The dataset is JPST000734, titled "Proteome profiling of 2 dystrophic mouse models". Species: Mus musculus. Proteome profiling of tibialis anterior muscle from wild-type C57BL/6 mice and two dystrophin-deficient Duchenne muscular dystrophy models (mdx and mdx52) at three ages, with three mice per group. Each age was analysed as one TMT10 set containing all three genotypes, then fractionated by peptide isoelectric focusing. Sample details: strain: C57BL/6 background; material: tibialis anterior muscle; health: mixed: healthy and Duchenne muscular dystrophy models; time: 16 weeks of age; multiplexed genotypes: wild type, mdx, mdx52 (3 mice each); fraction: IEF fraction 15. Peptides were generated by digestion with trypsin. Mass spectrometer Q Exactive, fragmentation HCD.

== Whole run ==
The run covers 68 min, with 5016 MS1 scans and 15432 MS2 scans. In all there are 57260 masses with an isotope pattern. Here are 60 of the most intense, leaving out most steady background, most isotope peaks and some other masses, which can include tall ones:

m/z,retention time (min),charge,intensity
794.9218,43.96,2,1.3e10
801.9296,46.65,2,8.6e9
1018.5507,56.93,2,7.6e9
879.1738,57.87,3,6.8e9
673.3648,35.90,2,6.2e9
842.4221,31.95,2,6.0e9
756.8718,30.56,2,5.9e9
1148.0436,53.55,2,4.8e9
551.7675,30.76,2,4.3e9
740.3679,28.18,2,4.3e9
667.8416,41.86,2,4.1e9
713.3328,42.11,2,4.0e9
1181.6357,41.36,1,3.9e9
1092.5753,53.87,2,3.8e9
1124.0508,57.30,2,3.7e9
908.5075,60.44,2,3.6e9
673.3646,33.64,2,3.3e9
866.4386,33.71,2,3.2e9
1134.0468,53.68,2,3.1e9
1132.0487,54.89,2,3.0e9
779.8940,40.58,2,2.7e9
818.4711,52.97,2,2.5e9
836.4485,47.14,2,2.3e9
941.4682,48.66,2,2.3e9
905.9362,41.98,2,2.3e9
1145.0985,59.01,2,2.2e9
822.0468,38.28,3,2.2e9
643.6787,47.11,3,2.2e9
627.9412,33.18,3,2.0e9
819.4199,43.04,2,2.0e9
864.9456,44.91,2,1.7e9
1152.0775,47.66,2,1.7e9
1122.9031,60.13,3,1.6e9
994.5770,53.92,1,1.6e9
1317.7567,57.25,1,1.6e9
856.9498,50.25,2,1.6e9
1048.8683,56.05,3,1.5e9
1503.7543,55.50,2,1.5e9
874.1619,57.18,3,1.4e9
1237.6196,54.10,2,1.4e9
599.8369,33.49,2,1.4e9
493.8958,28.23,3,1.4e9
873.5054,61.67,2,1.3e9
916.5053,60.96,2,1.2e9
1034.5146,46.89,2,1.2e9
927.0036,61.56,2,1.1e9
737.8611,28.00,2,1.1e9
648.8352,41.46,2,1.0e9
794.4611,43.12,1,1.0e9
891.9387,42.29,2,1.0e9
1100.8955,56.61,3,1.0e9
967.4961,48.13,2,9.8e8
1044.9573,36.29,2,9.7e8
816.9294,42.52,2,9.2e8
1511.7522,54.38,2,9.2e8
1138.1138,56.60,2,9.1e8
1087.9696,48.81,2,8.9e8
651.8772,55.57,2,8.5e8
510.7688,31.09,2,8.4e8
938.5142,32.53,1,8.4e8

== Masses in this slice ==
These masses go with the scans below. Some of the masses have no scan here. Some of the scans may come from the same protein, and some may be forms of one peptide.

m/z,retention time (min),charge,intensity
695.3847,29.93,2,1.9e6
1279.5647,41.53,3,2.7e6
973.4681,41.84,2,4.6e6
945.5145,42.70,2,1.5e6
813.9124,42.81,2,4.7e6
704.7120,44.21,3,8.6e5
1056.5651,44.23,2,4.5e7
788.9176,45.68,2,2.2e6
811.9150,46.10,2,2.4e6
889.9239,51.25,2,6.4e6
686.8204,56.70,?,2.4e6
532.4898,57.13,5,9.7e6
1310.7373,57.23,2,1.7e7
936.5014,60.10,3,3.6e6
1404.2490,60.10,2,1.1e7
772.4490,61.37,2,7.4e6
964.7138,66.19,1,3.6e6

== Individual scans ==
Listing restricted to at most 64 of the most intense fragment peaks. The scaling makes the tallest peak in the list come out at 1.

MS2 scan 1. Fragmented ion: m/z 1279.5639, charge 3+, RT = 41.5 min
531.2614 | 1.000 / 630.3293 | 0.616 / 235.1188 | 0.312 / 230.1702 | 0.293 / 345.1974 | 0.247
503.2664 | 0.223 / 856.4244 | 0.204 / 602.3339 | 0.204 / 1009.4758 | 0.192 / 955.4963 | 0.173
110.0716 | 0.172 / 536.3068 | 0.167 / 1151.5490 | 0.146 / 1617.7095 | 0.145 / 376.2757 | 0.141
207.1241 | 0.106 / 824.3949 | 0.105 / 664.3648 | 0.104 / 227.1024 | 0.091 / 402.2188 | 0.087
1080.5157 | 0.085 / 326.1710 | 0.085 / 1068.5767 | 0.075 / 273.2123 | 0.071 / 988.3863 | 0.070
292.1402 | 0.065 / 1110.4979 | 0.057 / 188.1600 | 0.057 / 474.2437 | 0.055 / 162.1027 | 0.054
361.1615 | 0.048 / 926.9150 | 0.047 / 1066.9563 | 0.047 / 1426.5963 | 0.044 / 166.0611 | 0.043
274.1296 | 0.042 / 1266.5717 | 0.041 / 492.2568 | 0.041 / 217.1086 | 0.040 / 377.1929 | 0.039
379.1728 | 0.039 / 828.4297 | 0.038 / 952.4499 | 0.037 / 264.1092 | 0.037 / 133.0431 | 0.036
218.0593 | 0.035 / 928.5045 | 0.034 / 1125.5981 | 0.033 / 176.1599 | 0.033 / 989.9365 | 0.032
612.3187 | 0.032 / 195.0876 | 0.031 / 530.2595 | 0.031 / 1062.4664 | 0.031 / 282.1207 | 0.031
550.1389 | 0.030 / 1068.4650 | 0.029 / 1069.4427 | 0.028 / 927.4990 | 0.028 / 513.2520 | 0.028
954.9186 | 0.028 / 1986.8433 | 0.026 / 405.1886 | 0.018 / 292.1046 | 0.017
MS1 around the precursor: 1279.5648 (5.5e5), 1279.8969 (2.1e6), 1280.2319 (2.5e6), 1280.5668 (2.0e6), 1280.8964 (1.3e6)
Matched peaks:
376.2757  y1 +K(+229.16)
536.3068  y2 +C(+57.02)
664.3648  y3 +Q
824.3949  y4 +C(+57.02)
952.4499  y5 +Q
1009.4758  y6 +G
1080.5157  y7 +A
1151.5490  y8 +A
1266.5717  y9 +D
1426.5963  y10 +C(+57.02)
1110.4979  y18^2
345.1974  b1 +(+229.16)-D
402.2188  b2 +G
531.2614  b3 +Q(+0.98)
630.3293  b4 +V
856.4244  b6 +PE
955.4963  b7 +V
1068.5767  b8 +L
1125.5981  b9 +G
1617.7095  b13
954.9186  b16^2 +PHG
513.2520  b3-18
612.3187  b4-18
503.2664  a3
602.3339  a4
828.4297  a6
927.4990  a7
195.0876  int HG
207.1241  int PH-28
218.0593  int GC(+57.02)
227.1024  int PE
235.1188  int PH
264.1092  int HGS-18
282.1207  int HGS
292.1402  int PHG
326.1710  int Q(+0.98)VP
379.1728  int PHGS
492.2568  int PHGSI
110.0716  imm(H)
133.0431  imm(C(cam))
230.1702  whole tag
Interpretation: (+229.16)-DGQ(+0.98)VPEVLGC(+57.02)GC(+57.02)DPHGSISSQC(+57.02)DAAGQC(+57.02)QC(+57.02)K(+229.16)
Assignment confidence: 0.99

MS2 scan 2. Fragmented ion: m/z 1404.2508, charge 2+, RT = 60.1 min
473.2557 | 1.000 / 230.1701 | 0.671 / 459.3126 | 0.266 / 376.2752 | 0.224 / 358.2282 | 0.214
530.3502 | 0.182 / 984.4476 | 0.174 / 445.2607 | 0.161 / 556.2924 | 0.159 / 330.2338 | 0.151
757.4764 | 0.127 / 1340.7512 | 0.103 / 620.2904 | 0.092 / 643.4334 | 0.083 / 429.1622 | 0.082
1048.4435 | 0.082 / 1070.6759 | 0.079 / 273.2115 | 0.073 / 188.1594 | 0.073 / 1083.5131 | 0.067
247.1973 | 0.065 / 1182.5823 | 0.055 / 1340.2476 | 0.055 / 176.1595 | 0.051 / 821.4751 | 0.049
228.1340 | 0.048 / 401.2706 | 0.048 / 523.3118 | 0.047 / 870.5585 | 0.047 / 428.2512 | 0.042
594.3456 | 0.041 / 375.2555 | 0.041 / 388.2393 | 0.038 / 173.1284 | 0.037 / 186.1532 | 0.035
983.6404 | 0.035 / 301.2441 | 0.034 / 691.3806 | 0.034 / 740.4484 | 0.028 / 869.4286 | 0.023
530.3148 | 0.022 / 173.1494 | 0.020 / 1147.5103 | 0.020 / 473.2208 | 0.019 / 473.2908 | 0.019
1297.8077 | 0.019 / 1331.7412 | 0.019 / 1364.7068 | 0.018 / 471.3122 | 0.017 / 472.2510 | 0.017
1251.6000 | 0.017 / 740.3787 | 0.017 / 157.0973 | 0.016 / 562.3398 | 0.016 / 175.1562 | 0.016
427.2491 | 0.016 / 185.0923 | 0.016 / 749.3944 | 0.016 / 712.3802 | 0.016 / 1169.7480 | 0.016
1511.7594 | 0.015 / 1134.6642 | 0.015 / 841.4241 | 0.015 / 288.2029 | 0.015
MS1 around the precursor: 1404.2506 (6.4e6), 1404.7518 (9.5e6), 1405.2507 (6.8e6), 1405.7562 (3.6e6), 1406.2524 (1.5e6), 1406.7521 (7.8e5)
Matched peaks:
376.2752  y1 +K(+229.16)
523.3118  y2 +M(+15.99)
594.3456  y3 +A
821.4751  y5 +NL
1134.6642  y8 +SLI
358.2282  b1 +(+229.16)-Q
473.2557  b2 +D
620.2904  b3 +M(+15.99)
1048.4435  b7
1147.5103  b8 +V
459.3126  y2-64
530.3502  y3-64
643.4334  y4-64
757.4764  y5-64
870.5585  y6-64
983.6404  y7-64
1070.6759  y8-64
1169.7480  y9-64
1297.8077  y10-64
556.2924  b3-64
740.3787  b5-64
984.4476  b7-64
1083.5131  b8-64
1182.5823  b9-64
330.2338  a1
445.2607  a2
428.2512  int VSLQ
429.1622  int PSED
230.1701  whole tag
Interpretation: (+229.16)-QDM(+15.99)PSEDVVSLQVSLINLAM(+15.99)K(+229.16)
Assignment confidence: 0.99

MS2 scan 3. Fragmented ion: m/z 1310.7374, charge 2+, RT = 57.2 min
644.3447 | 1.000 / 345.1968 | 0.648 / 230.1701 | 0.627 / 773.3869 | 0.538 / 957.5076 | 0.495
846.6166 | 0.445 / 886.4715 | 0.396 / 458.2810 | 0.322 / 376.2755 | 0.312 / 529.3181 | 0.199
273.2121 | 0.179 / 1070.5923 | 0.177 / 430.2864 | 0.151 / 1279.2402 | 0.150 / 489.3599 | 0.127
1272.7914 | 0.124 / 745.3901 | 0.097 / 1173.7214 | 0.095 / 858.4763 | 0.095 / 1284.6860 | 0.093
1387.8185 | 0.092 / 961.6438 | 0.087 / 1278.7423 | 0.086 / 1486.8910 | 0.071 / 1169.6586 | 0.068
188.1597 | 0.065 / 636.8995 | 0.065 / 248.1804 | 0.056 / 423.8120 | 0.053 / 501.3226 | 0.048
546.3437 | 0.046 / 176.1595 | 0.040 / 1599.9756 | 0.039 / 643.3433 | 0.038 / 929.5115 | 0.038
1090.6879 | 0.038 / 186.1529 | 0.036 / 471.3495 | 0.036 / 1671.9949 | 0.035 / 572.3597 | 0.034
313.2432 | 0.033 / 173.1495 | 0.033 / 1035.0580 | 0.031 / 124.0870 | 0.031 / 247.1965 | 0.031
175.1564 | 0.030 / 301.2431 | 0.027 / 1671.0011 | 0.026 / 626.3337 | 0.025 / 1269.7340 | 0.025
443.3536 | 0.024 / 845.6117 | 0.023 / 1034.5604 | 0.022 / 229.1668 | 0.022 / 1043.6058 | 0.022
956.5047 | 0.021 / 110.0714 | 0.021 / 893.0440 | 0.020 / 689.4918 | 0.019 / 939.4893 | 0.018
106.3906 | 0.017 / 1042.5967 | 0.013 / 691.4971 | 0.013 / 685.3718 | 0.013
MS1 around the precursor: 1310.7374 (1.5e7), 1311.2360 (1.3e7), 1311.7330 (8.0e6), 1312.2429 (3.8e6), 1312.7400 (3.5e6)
Matched peaks:
376.2755  y1 +K(+229.16)
489.3599  y2 +L
846.6166  y3 +K(+229.16)
961.6438  y4 +D
1090.6879  y5 +E
345.1968  b1 +(+229.16)-D
458.2810  b2 +L
529.3181  b3 +A
644.3447  b4 +D
773.3869  b5 +E
886.4715  b6 +L
957.5076  b7 +A
1070.5923  b8 +L
1169.6586  b9 +V
1284.6860  b10 +D
471.3495  y2-18
1173.7214  y6-64
1272.7914  y7-64
1387.8185  y8-64
1486.8910  y9-64
1599.9756  y10-64
1671.0011  y11-64
626.3337  b4-18
939.4893  b7-18
430.2864  a2
501.3226  a3
745.3901  a5
858.4763  a6
929.5115  a7
1042.5967  a8
1278.7423  precursor-64^2
230.1701  whole tag
1279.2402  precursor-64^2 M+1
1671.9949  y11-64 M+1
Interpretation: (+229.16)-DLADELALVDVM(+15.99)EDK(+229.16)LK(+229.16)
Assignment confidence: 0.99

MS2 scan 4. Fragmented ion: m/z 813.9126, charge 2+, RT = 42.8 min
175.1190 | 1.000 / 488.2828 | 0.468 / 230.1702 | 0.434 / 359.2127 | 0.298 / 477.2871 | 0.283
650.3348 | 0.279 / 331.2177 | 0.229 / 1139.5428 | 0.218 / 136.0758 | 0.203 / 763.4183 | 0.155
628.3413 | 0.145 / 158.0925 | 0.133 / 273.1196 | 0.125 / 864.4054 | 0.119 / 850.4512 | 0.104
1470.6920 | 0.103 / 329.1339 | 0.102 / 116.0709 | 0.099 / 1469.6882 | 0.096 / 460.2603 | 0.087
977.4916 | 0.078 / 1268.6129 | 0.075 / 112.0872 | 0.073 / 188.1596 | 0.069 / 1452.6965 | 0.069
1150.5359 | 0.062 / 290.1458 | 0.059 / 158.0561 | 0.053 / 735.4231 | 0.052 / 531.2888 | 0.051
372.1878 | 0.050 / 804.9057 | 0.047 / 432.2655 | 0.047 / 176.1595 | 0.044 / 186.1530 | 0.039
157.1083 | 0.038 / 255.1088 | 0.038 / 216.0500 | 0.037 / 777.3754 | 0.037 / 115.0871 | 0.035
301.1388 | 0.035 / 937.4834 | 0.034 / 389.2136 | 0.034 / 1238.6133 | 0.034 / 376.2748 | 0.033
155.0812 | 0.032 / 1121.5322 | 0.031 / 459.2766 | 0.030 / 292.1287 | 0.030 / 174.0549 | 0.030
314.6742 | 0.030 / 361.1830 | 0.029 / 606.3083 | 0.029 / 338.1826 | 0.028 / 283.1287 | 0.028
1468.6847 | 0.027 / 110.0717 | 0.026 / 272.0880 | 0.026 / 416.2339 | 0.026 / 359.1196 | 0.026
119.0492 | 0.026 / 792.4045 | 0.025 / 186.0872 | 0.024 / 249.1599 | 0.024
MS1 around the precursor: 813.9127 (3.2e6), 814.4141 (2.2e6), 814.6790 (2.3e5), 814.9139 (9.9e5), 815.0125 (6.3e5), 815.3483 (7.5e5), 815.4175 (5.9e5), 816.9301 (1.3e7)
Matched peaks:
175.1190  y1 +R
290.1458  y2 +D
389.2136  y3 +V
488.2828  y4 +V
777.3754  y7 +SSD
864.4054  y8 +S
977.4916  y9 +L
1268.6129  y11 +TW(+3.99)
359.2127  b1 +(+229.16)-E
460.2603  b2 +T
650.3348  b3 +W(+3.99)
763.4183  b4 +L
850.4512  b5 +S
937.4834  b6 +S
1139.5428  b8 +SD
1238.6133  b9 +V
1452.6965  b11 +VD
157.1083  y1-18
158.0925  y1-17
273.1196  y2-17
372.1878  y3-17
1150.5359  y10-17
1121.5322  b8-18
331.2177  a1
432.2655  a2
735.4231  a4
804.9057  precursor-18^2
292.1287  int TW(+3.99)
112.0872  imm(R-17)
230.1702  whole tag
Interpretation: (+229.16)-ETW(+3.99)LSSSDVVDR
Assignment confidence: 0.90

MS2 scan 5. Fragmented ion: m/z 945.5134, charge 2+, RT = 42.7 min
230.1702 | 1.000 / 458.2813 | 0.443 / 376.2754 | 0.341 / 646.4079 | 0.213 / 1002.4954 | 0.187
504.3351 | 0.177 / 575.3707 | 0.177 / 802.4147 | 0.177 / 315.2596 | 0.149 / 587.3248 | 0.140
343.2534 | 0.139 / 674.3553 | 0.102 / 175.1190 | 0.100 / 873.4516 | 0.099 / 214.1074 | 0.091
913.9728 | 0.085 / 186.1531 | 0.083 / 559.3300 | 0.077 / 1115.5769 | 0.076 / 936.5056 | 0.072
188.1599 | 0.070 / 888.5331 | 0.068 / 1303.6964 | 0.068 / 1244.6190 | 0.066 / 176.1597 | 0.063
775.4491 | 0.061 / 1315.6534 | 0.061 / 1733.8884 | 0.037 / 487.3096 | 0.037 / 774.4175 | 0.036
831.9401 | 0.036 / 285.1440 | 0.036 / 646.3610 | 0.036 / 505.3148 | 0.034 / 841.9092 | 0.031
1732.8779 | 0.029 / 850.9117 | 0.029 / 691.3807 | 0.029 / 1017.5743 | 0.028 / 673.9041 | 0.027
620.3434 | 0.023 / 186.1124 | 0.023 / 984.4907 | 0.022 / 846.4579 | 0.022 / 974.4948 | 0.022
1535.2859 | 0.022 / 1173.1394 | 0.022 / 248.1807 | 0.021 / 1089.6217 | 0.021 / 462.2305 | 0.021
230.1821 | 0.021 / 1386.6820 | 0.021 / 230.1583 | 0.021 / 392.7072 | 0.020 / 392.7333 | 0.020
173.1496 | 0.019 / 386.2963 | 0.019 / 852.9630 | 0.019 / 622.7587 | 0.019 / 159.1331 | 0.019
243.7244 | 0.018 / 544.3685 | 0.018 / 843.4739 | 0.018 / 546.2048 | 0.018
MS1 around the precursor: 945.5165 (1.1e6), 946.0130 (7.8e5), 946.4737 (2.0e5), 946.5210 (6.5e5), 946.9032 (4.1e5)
Matched peaks:
376.2754  y1 +K(+229.16)
504.3351  y2 +Q
575.3707  y3 +A
646.4079  y4 +A
775.4491  y5 +E
888.5331  y6 +L
1017.5743  y7 +E
1303.6964  y10 +SQA
343.2534  b1 +(+229.16)-L
458.2813  b2 +D
587.3248  b3 +E
674.3553  b4 +S
802.4147  b5 +Q
873.4516  b6 +A
1002.4954  b7 +E
1115.5769  b8 +L
1244.6190  b9 +E
1315.6534  b10 +A
1386.6820  b11 +A
487.3096  y2-17
984.4907  b7-18
315.2596  a1
559.3300  a3
646.3610  a4
774.4175  a5
974.4948  a7
936.5056  precursor-18^2
230.1702  whole tag
Interpretation: (+229.16)-LDESQAELEAAQK(+229.16)
Assignment confidence: 0.99

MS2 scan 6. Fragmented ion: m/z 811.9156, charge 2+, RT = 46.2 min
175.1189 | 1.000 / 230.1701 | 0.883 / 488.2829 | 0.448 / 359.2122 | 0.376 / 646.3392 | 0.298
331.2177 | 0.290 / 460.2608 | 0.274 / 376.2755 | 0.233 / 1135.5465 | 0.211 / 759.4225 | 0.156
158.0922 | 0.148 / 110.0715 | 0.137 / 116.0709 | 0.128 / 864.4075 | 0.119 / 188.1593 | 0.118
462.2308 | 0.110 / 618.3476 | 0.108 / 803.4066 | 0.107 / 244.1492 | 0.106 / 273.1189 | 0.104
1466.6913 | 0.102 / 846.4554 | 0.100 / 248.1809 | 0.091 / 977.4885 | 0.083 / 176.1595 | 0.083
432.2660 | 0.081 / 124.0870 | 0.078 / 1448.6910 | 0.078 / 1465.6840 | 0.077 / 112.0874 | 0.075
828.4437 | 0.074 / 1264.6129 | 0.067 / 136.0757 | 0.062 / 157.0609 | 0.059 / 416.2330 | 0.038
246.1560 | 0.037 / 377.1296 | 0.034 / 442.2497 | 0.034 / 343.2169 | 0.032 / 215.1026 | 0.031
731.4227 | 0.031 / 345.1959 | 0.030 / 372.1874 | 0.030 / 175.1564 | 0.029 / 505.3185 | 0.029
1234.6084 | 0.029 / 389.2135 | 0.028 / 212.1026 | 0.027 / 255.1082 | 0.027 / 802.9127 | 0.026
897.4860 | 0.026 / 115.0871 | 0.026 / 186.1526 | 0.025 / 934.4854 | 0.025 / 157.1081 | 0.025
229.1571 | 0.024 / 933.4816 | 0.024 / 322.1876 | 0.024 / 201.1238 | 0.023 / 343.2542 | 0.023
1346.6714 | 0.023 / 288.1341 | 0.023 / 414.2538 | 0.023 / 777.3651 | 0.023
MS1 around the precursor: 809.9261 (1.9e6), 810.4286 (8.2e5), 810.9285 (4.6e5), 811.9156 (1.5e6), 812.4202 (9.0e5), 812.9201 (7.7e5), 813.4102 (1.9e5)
Compared with scan 4, this peptide measures about 3.99 Da lighter. Recurring here: scan 4's b1, b2, y1, y3, y4, y7, y8 and y9. Shifted by that mass: that scan's b3 to 646.3392, b4 to 759.4225, b5 to 846.4554, b6 to 933.4816, b8 to 1135.5465.
Matched peaks:
175.1189  y1 +R
389.2135  y3 +VD
488.2829  y4 +V
777.3651  y7 +SSD
864.4075  y8 +S
977.4885  y9 +L
1264.6129  y11 +TW
359.2122  b1 +(+229.16)-E
460.2608  b2 +T
646.3392  b3 +W
759.4225  b4 +L
846.4554  b5 +S
933.4816  b6 +S
1135.5465  b8 +SD
1234.6084  b9 +V
157.1081  y1-18
158.0922  y1-17
273.1189  y2-17
372.1874  y3-17
442.2497  b2-18
828.4437  b5-18
331.2177  a1
432.2660  a2
618.3476  a3
731.4227  a4
802.9127  precursor-18^2
803.4066  precursor-17^2
201.1238  int LS
215.1026  int DV
288.1341  int TW
377.1296  int SSSD
112.0874  imm(R-17)
230.1701  whole tag
934.4854  b6 M+1
Interpretation: (+229.16)-ETWLSSSDVVDR
Assignment confidence: 0.99

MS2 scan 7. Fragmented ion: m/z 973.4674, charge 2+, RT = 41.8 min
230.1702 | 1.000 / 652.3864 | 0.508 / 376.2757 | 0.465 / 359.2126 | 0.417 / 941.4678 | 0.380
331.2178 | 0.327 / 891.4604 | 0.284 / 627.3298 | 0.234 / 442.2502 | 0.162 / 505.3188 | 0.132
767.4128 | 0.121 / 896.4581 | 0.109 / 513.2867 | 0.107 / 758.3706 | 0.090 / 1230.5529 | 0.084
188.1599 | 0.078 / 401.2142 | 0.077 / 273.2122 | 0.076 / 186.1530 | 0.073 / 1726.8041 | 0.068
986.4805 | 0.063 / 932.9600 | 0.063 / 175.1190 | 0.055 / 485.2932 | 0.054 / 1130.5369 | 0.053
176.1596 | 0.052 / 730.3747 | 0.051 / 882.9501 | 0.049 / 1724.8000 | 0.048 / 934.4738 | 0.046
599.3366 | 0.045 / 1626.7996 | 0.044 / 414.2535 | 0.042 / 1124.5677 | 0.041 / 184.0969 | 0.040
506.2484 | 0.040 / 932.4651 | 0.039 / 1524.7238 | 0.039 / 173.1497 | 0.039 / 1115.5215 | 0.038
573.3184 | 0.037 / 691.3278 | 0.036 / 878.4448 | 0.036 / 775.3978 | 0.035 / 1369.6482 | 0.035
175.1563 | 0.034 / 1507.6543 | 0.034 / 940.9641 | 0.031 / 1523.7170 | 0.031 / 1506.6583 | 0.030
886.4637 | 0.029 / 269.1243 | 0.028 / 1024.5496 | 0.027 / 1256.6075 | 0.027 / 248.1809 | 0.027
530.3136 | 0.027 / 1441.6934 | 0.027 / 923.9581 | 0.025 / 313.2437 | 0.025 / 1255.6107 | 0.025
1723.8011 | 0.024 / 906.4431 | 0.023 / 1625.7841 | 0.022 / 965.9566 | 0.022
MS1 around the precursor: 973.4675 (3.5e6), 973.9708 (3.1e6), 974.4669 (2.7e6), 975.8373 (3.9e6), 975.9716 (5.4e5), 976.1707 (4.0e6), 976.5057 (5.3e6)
Matched peaks:
376.2757  y1 +K(+229.16)
505.3188  y2 +E
652.3864  y3 +F
767.4128  y4 +D
896.4581  y5 +E
1124.5677  y6 +K(+100.02)
1255.6107  y7 +M
1369.6482  y8 +N
359.2126  b1 +(+229.16)-E
506.2484  b2 +M(+15.99)
691.3278  b4 +AN
878.4448  y5-18
1523.7170  y10-64
442.2502  b2-64
513.2867  b3-64
627.3298  b4-64
758.3706  b5-64
986.4805  b6-64
1115.5215  b7-64
1230.5529  b8-64
1506.6583  b10-64
331.2178  a1
941.4678  precursor-64^2
230.1702  whole tag
1256.6075  y7 M+1
1507.6543  b10-64 M+1
1524.7238  y10-64 M+1
Interpretation: (+229.16)-EM(+15.99)ANMK(+100.02)EDFEK(+229.16)
Assignment confidence: 0.85
Also possible: other, 0.15

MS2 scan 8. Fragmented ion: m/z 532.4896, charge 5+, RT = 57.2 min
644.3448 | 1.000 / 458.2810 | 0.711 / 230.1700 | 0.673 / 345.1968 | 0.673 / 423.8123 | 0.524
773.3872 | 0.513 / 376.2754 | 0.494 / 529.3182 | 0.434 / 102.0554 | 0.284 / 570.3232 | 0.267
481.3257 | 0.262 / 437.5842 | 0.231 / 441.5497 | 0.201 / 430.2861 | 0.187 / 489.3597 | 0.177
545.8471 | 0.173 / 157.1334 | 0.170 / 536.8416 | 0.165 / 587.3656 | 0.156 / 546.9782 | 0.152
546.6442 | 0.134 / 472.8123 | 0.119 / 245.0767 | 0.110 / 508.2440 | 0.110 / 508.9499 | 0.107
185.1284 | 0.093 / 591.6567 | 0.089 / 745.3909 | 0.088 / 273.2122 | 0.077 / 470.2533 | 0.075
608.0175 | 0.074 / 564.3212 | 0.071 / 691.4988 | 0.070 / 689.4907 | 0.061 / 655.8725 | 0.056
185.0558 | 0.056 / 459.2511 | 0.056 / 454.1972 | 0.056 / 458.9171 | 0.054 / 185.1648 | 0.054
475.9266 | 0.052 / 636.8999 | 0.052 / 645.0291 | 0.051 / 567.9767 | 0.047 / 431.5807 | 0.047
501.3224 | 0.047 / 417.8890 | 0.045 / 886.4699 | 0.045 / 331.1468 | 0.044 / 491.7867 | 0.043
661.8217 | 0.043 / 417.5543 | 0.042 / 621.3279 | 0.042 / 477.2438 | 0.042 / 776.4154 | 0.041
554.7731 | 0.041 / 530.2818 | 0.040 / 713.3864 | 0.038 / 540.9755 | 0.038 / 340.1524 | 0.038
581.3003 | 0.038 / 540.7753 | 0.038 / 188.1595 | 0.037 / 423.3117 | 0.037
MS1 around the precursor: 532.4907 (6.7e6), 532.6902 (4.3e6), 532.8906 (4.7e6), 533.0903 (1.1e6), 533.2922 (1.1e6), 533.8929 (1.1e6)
Compared with scan 3, the neutral mass is about 37.95 Da heavier. The peaks in common include that scan's b1, b2, b3, b4, b5, b6, y1 and y2.
Matched peaks:
376.2754  y1 +K(+229.16)
489.3597  y2 +L
423.8123  y3^2 +K(+229.16)
481.3257  y4^2 +D
545.8471  y5^2 +E
745.3909  y8^2 +D(+37.95)VM(+15.99)
530.2818  y9^3 +V
567.9767  y10^3 +L
591.6567  y11^3 +A
345.1968  b1 +(+229.16)-D
458.2810  b2 +L
529.3182  b3 +A
644.3448  b4 +D
773.3872  b5 +E
886.4699  b6 +L
472.8123  y4-17^2
536.8416  y5-18^2
713.3864  y8-64^2
430.2861  a2
501.3224  a3
157.1334  int LA-28
185.1284  int LA
245.0767  int DE
102.0554  imm(E)
230.1700  whole tag
Interpretation: (+229.16)-DLADELALVDVM(+15.99)EDK(+229.16)LK(+229.16) with a calcium ion in place of two protons (+37.947 Da) (unlocalised)
Assignment confidence: 0.90

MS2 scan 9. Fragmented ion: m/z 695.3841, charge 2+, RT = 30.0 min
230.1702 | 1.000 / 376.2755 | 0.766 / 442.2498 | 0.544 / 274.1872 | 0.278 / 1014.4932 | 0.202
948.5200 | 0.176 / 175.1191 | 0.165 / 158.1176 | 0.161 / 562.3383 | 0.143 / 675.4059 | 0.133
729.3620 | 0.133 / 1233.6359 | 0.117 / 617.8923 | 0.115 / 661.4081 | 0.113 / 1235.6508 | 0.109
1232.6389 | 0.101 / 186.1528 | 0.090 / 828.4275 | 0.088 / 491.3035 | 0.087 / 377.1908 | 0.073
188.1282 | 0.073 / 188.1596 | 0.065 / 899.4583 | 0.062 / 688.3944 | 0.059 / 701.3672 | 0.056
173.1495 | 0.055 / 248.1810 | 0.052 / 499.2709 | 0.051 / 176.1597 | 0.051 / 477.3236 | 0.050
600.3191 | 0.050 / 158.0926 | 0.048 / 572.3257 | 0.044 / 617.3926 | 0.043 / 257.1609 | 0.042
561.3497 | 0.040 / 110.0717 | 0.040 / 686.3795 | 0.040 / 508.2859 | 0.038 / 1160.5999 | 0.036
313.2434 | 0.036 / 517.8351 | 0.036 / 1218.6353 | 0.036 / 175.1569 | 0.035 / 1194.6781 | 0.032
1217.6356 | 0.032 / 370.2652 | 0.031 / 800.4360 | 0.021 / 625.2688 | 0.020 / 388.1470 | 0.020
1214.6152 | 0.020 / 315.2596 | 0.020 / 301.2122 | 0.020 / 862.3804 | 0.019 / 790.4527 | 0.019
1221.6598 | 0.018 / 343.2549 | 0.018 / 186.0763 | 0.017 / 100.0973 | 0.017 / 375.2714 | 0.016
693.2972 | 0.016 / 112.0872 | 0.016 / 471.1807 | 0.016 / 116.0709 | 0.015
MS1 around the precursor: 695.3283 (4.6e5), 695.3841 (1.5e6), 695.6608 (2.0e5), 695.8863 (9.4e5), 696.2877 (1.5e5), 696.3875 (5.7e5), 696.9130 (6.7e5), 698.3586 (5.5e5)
Matched peaks:
376.2755  y1 +K(+229.16)
491.3035  y2 +D
562.3383  y3 +A
661.4081  y4 +V
790.4527  y5 +E
948.5200  y7 +GT
442.2498  b2 +(+229.16)-PD
499.2709  b3 +G
600.3191  b4 +T
729.3620  b5 +E
828.4275  b6 +V
899.4583  b7 +A
1014.4932  b8 +D
572.3257  a4
701.3672  a5
800.4360  a6
686.3795  precursor-18^2
230.1702  whole tag
Interpretation: (+229.16)-PDGTEVADK(+229.16)
Assignment confidence: 0.99

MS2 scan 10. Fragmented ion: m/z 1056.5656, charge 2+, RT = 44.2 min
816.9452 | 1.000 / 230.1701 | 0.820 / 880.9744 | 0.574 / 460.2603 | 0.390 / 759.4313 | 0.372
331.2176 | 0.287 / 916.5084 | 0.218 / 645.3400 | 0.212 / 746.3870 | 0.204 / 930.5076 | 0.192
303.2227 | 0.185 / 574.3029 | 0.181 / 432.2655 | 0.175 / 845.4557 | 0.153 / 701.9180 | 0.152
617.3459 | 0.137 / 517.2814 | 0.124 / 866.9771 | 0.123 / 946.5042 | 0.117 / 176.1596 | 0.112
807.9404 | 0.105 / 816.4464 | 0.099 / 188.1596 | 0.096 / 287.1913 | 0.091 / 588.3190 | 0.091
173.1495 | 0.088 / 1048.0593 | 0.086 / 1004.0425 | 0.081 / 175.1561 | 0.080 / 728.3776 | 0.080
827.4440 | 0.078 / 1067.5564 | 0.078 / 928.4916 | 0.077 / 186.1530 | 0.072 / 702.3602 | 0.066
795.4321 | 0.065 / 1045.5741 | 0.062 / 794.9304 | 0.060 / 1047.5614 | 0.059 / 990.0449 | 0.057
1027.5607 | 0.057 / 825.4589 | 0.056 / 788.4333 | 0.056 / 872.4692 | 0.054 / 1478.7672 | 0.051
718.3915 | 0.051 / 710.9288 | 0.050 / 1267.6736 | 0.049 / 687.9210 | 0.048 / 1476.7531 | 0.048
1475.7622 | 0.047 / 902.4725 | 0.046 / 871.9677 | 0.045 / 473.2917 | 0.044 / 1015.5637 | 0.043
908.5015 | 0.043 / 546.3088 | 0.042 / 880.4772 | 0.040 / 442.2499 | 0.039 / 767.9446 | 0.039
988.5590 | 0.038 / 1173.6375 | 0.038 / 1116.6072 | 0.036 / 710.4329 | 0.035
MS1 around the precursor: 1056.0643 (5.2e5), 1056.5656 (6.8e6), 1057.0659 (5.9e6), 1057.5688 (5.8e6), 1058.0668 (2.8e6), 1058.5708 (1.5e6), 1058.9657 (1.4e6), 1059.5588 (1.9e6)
Matched peaks:
1067.5564  y7
1267.6736  y9 +TV
331.2176  b1 +(+229.16)-T
460.2603  b2 +E
517.2814  b3 +G
574.3029  b4 +G
645.3400  b5 +A
746.3870  b6 +T
845.4557  b7 +V
946.5042  b8 +T
1045.5741  b9 +V
701.9180  b10^2 +K(+229.16)
759.4313  b11^2 +D
816.9452  b12^2 +D
880.9744  b13^2 +Q
930.5076  b14^2 +V
1004.0425  b15^2 +F
442.2499  b2-18
728.3776  b6-18
827.4440  b7-18
928.4916  b8-18
1027.5607  b9-18
807.9404  b12-18^2
871.9677  b13-18^2
872.4692  b13-17^2
303.2227  a1
432.2655  a2
546.3088  a4
617.3459  a5
718.3915  a6
1047.5614  precursor-18^2
1048.0593  precursor-17^2
473.2917  int K(+229.16)D
588.3190  int K(+229.16)DD
230.1701  whole tag
Interpretation: (+229.16)-TEGGATVTVK(+229.16)DDQVFS
Assignment confidence: 0.99

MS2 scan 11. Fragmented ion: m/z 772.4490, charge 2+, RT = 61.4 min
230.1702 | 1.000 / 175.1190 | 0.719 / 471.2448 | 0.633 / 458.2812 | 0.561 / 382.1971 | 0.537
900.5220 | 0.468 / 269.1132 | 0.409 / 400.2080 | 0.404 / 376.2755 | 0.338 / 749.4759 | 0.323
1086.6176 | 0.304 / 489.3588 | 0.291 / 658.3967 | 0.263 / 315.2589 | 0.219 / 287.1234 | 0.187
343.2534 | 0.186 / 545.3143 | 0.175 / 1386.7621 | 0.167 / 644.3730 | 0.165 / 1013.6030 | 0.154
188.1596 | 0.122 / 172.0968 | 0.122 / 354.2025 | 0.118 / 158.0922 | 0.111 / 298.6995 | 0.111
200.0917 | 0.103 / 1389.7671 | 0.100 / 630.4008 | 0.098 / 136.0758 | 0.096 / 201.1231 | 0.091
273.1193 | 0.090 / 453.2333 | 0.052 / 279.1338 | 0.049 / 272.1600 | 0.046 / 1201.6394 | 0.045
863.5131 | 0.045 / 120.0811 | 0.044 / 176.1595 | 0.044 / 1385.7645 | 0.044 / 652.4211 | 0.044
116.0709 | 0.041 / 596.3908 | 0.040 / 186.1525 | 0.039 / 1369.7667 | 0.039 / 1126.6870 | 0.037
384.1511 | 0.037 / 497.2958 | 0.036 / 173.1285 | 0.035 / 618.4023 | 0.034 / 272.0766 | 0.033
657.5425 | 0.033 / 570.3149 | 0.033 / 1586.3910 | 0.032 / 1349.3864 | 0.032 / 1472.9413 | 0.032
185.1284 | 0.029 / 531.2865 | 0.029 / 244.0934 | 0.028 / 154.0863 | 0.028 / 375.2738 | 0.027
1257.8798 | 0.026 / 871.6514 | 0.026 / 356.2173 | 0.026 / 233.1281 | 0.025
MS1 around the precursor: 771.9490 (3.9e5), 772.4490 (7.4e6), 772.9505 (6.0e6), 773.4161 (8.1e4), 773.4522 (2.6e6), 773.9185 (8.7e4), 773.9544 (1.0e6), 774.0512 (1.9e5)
Matched peaks:
175.1190  y1 +R
531.2865  y4 +LQD
644.3730  y5 +L
1086.6176  y9
1201.6394  y10 +D
343.2534  b1 +(+229.16)-I
458.2812  b2 +D
545.3143  b3 +S
658.3967  b4 +L
900.5220  b6 +LE
1013.6030  b7 +L
1126.6870  b8 +L
1369.7667  b10 +QD
158.0922  y1-17
273.1193  y2-17
315.2589  a1
630.4008  a4
356.2173  int LLE
230.1702  whole tag
Interpretation: (+229.16)-IDSLLELLQDR
Assignment confidence: 0.99

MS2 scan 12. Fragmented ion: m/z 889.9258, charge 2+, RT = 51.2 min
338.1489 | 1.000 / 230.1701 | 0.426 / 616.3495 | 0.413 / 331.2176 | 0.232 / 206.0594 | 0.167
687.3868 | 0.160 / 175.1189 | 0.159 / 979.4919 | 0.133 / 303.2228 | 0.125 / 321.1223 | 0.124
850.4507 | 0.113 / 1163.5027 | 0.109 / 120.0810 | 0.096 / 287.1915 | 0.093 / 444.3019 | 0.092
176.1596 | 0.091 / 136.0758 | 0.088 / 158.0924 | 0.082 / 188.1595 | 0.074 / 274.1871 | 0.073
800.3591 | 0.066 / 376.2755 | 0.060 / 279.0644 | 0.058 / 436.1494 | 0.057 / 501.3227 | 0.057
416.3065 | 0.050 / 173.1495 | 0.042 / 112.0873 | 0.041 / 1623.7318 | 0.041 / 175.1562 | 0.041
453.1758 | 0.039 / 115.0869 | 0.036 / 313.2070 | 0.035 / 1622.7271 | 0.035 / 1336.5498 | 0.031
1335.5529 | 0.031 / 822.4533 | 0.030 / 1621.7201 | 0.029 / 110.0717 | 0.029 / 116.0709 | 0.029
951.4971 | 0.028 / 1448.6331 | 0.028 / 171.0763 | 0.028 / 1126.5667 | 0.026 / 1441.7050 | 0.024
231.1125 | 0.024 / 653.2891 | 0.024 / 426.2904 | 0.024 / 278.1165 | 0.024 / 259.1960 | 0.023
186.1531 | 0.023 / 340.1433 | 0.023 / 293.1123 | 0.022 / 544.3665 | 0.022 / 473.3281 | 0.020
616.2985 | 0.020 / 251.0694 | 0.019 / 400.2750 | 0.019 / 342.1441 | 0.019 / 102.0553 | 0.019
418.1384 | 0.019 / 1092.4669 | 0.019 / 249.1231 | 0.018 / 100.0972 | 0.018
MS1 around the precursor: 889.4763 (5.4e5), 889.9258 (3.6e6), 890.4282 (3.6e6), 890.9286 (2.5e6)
Matched peaks:
175.1189  y1 +R
338.1489  y2 +M(+31.99)
453.1758  y3 +D
653.2891  y5 +TV
800.3591  y6 +F
1092.4669  y8 +YE
1163.5027  y9 +A
1335.5529  y11 +GD
1448.6331  y12 +L
331.2176  b1 +(+229.16)-T
444.3019  b2 +L
501.3227  b3 +G
616.3495  b4 +D
687.3868  b5 +A
850.4507  b6 +Y
979.4919  b7 +E
1126.5667  b8 +F
1441.7050  b11 +TVD
158.0924  y1-17
321.1223  y2-17
436.1494  y3-17
426.2904  b2-18
303.2228  a1
416.3065  a2
473.3281  a3
822.4533  a6
951.4971  a7
231.1125  int FT-18
249.1231  int FT
251.0694  int DM(+31.99)-28
279.0644  int DM(+31.99)
293.1123  int YE
102.0553  imm(E)
112.0873  imm(R-17)
120.0810  imm(F)
136.0758  imm(Y)
230.1701  whole tag
1336.5498  y11 M+1
Interpretation: (+229.16)-TLGDAYEFTVDM(+31.99)R
Assignment confidence: 0.90

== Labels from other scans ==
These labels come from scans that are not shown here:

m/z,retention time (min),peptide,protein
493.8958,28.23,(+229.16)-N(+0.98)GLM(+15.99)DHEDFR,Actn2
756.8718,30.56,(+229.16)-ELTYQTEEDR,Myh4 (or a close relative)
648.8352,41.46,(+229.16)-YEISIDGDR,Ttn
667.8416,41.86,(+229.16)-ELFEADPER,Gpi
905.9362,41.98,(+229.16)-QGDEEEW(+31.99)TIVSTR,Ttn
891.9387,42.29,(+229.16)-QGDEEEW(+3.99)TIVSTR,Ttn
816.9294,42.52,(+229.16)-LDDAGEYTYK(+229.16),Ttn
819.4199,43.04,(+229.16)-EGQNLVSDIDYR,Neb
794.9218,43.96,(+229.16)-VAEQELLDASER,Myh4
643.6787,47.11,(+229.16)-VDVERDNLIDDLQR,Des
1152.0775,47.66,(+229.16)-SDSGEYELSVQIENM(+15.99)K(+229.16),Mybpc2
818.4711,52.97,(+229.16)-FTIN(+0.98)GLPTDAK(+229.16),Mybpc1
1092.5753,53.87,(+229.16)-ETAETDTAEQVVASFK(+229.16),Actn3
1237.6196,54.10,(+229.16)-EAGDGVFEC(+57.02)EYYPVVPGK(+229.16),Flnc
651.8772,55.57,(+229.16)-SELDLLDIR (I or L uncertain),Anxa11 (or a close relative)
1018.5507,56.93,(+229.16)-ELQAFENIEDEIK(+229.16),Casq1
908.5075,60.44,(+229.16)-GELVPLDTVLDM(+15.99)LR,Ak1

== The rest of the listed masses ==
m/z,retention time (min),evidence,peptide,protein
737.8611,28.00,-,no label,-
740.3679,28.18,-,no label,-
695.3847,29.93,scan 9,(+229.16)-PDGTEVADK(+229.16),Myh4 (or a close relative)
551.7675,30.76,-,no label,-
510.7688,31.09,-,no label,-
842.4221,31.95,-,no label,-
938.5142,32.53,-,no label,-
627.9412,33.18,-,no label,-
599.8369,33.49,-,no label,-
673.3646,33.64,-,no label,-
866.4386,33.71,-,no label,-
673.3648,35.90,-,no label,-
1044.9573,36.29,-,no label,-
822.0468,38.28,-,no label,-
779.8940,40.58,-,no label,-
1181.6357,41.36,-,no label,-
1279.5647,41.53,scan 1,(+229.16)-DGQ(+0.98)VPEVLGC(+57.02)GC(+57.02)DPHGSISSQC(+57.02)DAAGQC(+57.02)QC(+57.02)K(+229.16),Hspg2
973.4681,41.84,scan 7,(+229.16)-EM(+15.99)ANMK(+100.02)EDFEK(+229.16),Myh4
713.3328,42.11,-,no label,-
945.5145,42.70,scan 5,(+229.16)-LDESQAELEAAQK(+229.16),a variant or close relative of Myh4
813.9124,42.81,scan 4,(+229.16)-ETW(+3.99)LSSSDVVDR,Cmya5
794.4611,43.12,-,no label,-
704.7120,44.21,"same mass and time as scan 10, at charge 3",(+229.16)-TEGGATVTVK(+229.16)DDQVFS,Myh4
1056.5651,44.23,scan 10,(+229.16)-TEGGATVTVK(+229.16)DDQVFS,Myh4
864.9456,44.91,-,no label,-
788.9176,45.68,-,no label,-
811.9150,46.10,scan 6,(+229.16)-ETWLSSSDVVDR,Cmya5
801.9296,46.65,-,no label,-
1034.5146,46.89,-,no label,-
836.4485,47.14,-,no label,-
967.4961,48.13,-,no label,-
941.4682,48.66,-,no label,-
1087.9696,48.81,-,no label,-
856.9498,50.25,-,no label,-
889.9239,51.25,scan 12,(+229.16)-TLGDAYEFTVDM(+31.99)R,Hspb7
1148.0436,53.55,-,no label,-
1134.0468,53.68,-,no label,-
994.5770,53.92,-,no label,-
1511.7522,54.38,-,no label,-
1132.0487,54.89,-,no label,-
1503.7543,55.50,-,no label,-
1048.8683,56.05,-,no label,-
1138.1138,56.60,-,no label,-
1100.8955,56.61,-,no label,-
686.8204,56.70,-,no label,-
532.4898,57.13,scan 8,(+229.16)-DLADELALVDVM(+15.99)EDK(+229.16)LK(+229.16) with a calcium ion in place of two protons (+37.947 Da); the site is not settled,Ldha
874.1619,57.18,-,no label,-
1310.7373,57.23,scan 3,(+229.16)-DLADELALVDVM(+15.99)EDK(+229.16)LK(+229.16),Ldha
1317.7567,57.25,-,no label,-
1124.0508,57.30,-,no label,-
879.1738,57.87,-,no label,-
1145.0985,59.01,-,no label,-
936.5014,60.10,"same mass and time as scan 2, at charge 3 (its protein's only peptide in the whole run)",(+229.16)-QDM(+15.99)PSEDVVSLQVSLINLAM(+15.99)K(+229.16),Vps35 (rests on one peptide)
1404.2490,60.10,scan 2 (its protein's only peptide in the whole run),(+229.16)-QDM(+15.99)PSEDVVSLQVSLINLAM(+15.99)K(+229.16),Vps35 (rests on one peptide)
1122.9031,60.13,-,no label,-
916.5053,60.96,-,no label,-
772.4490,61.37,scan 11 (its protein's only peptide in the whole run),(+229.16)-IDSLLELLQDR,Ccdc141 (rests on one peptide)
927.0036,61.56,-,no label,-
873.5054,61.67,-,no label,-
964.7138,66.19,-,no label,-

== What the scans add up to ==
- Scans 5, 7, 9 and 10: 4 peptides of Myosin-4 (Myh4, Q5SX39) or of its close relatives.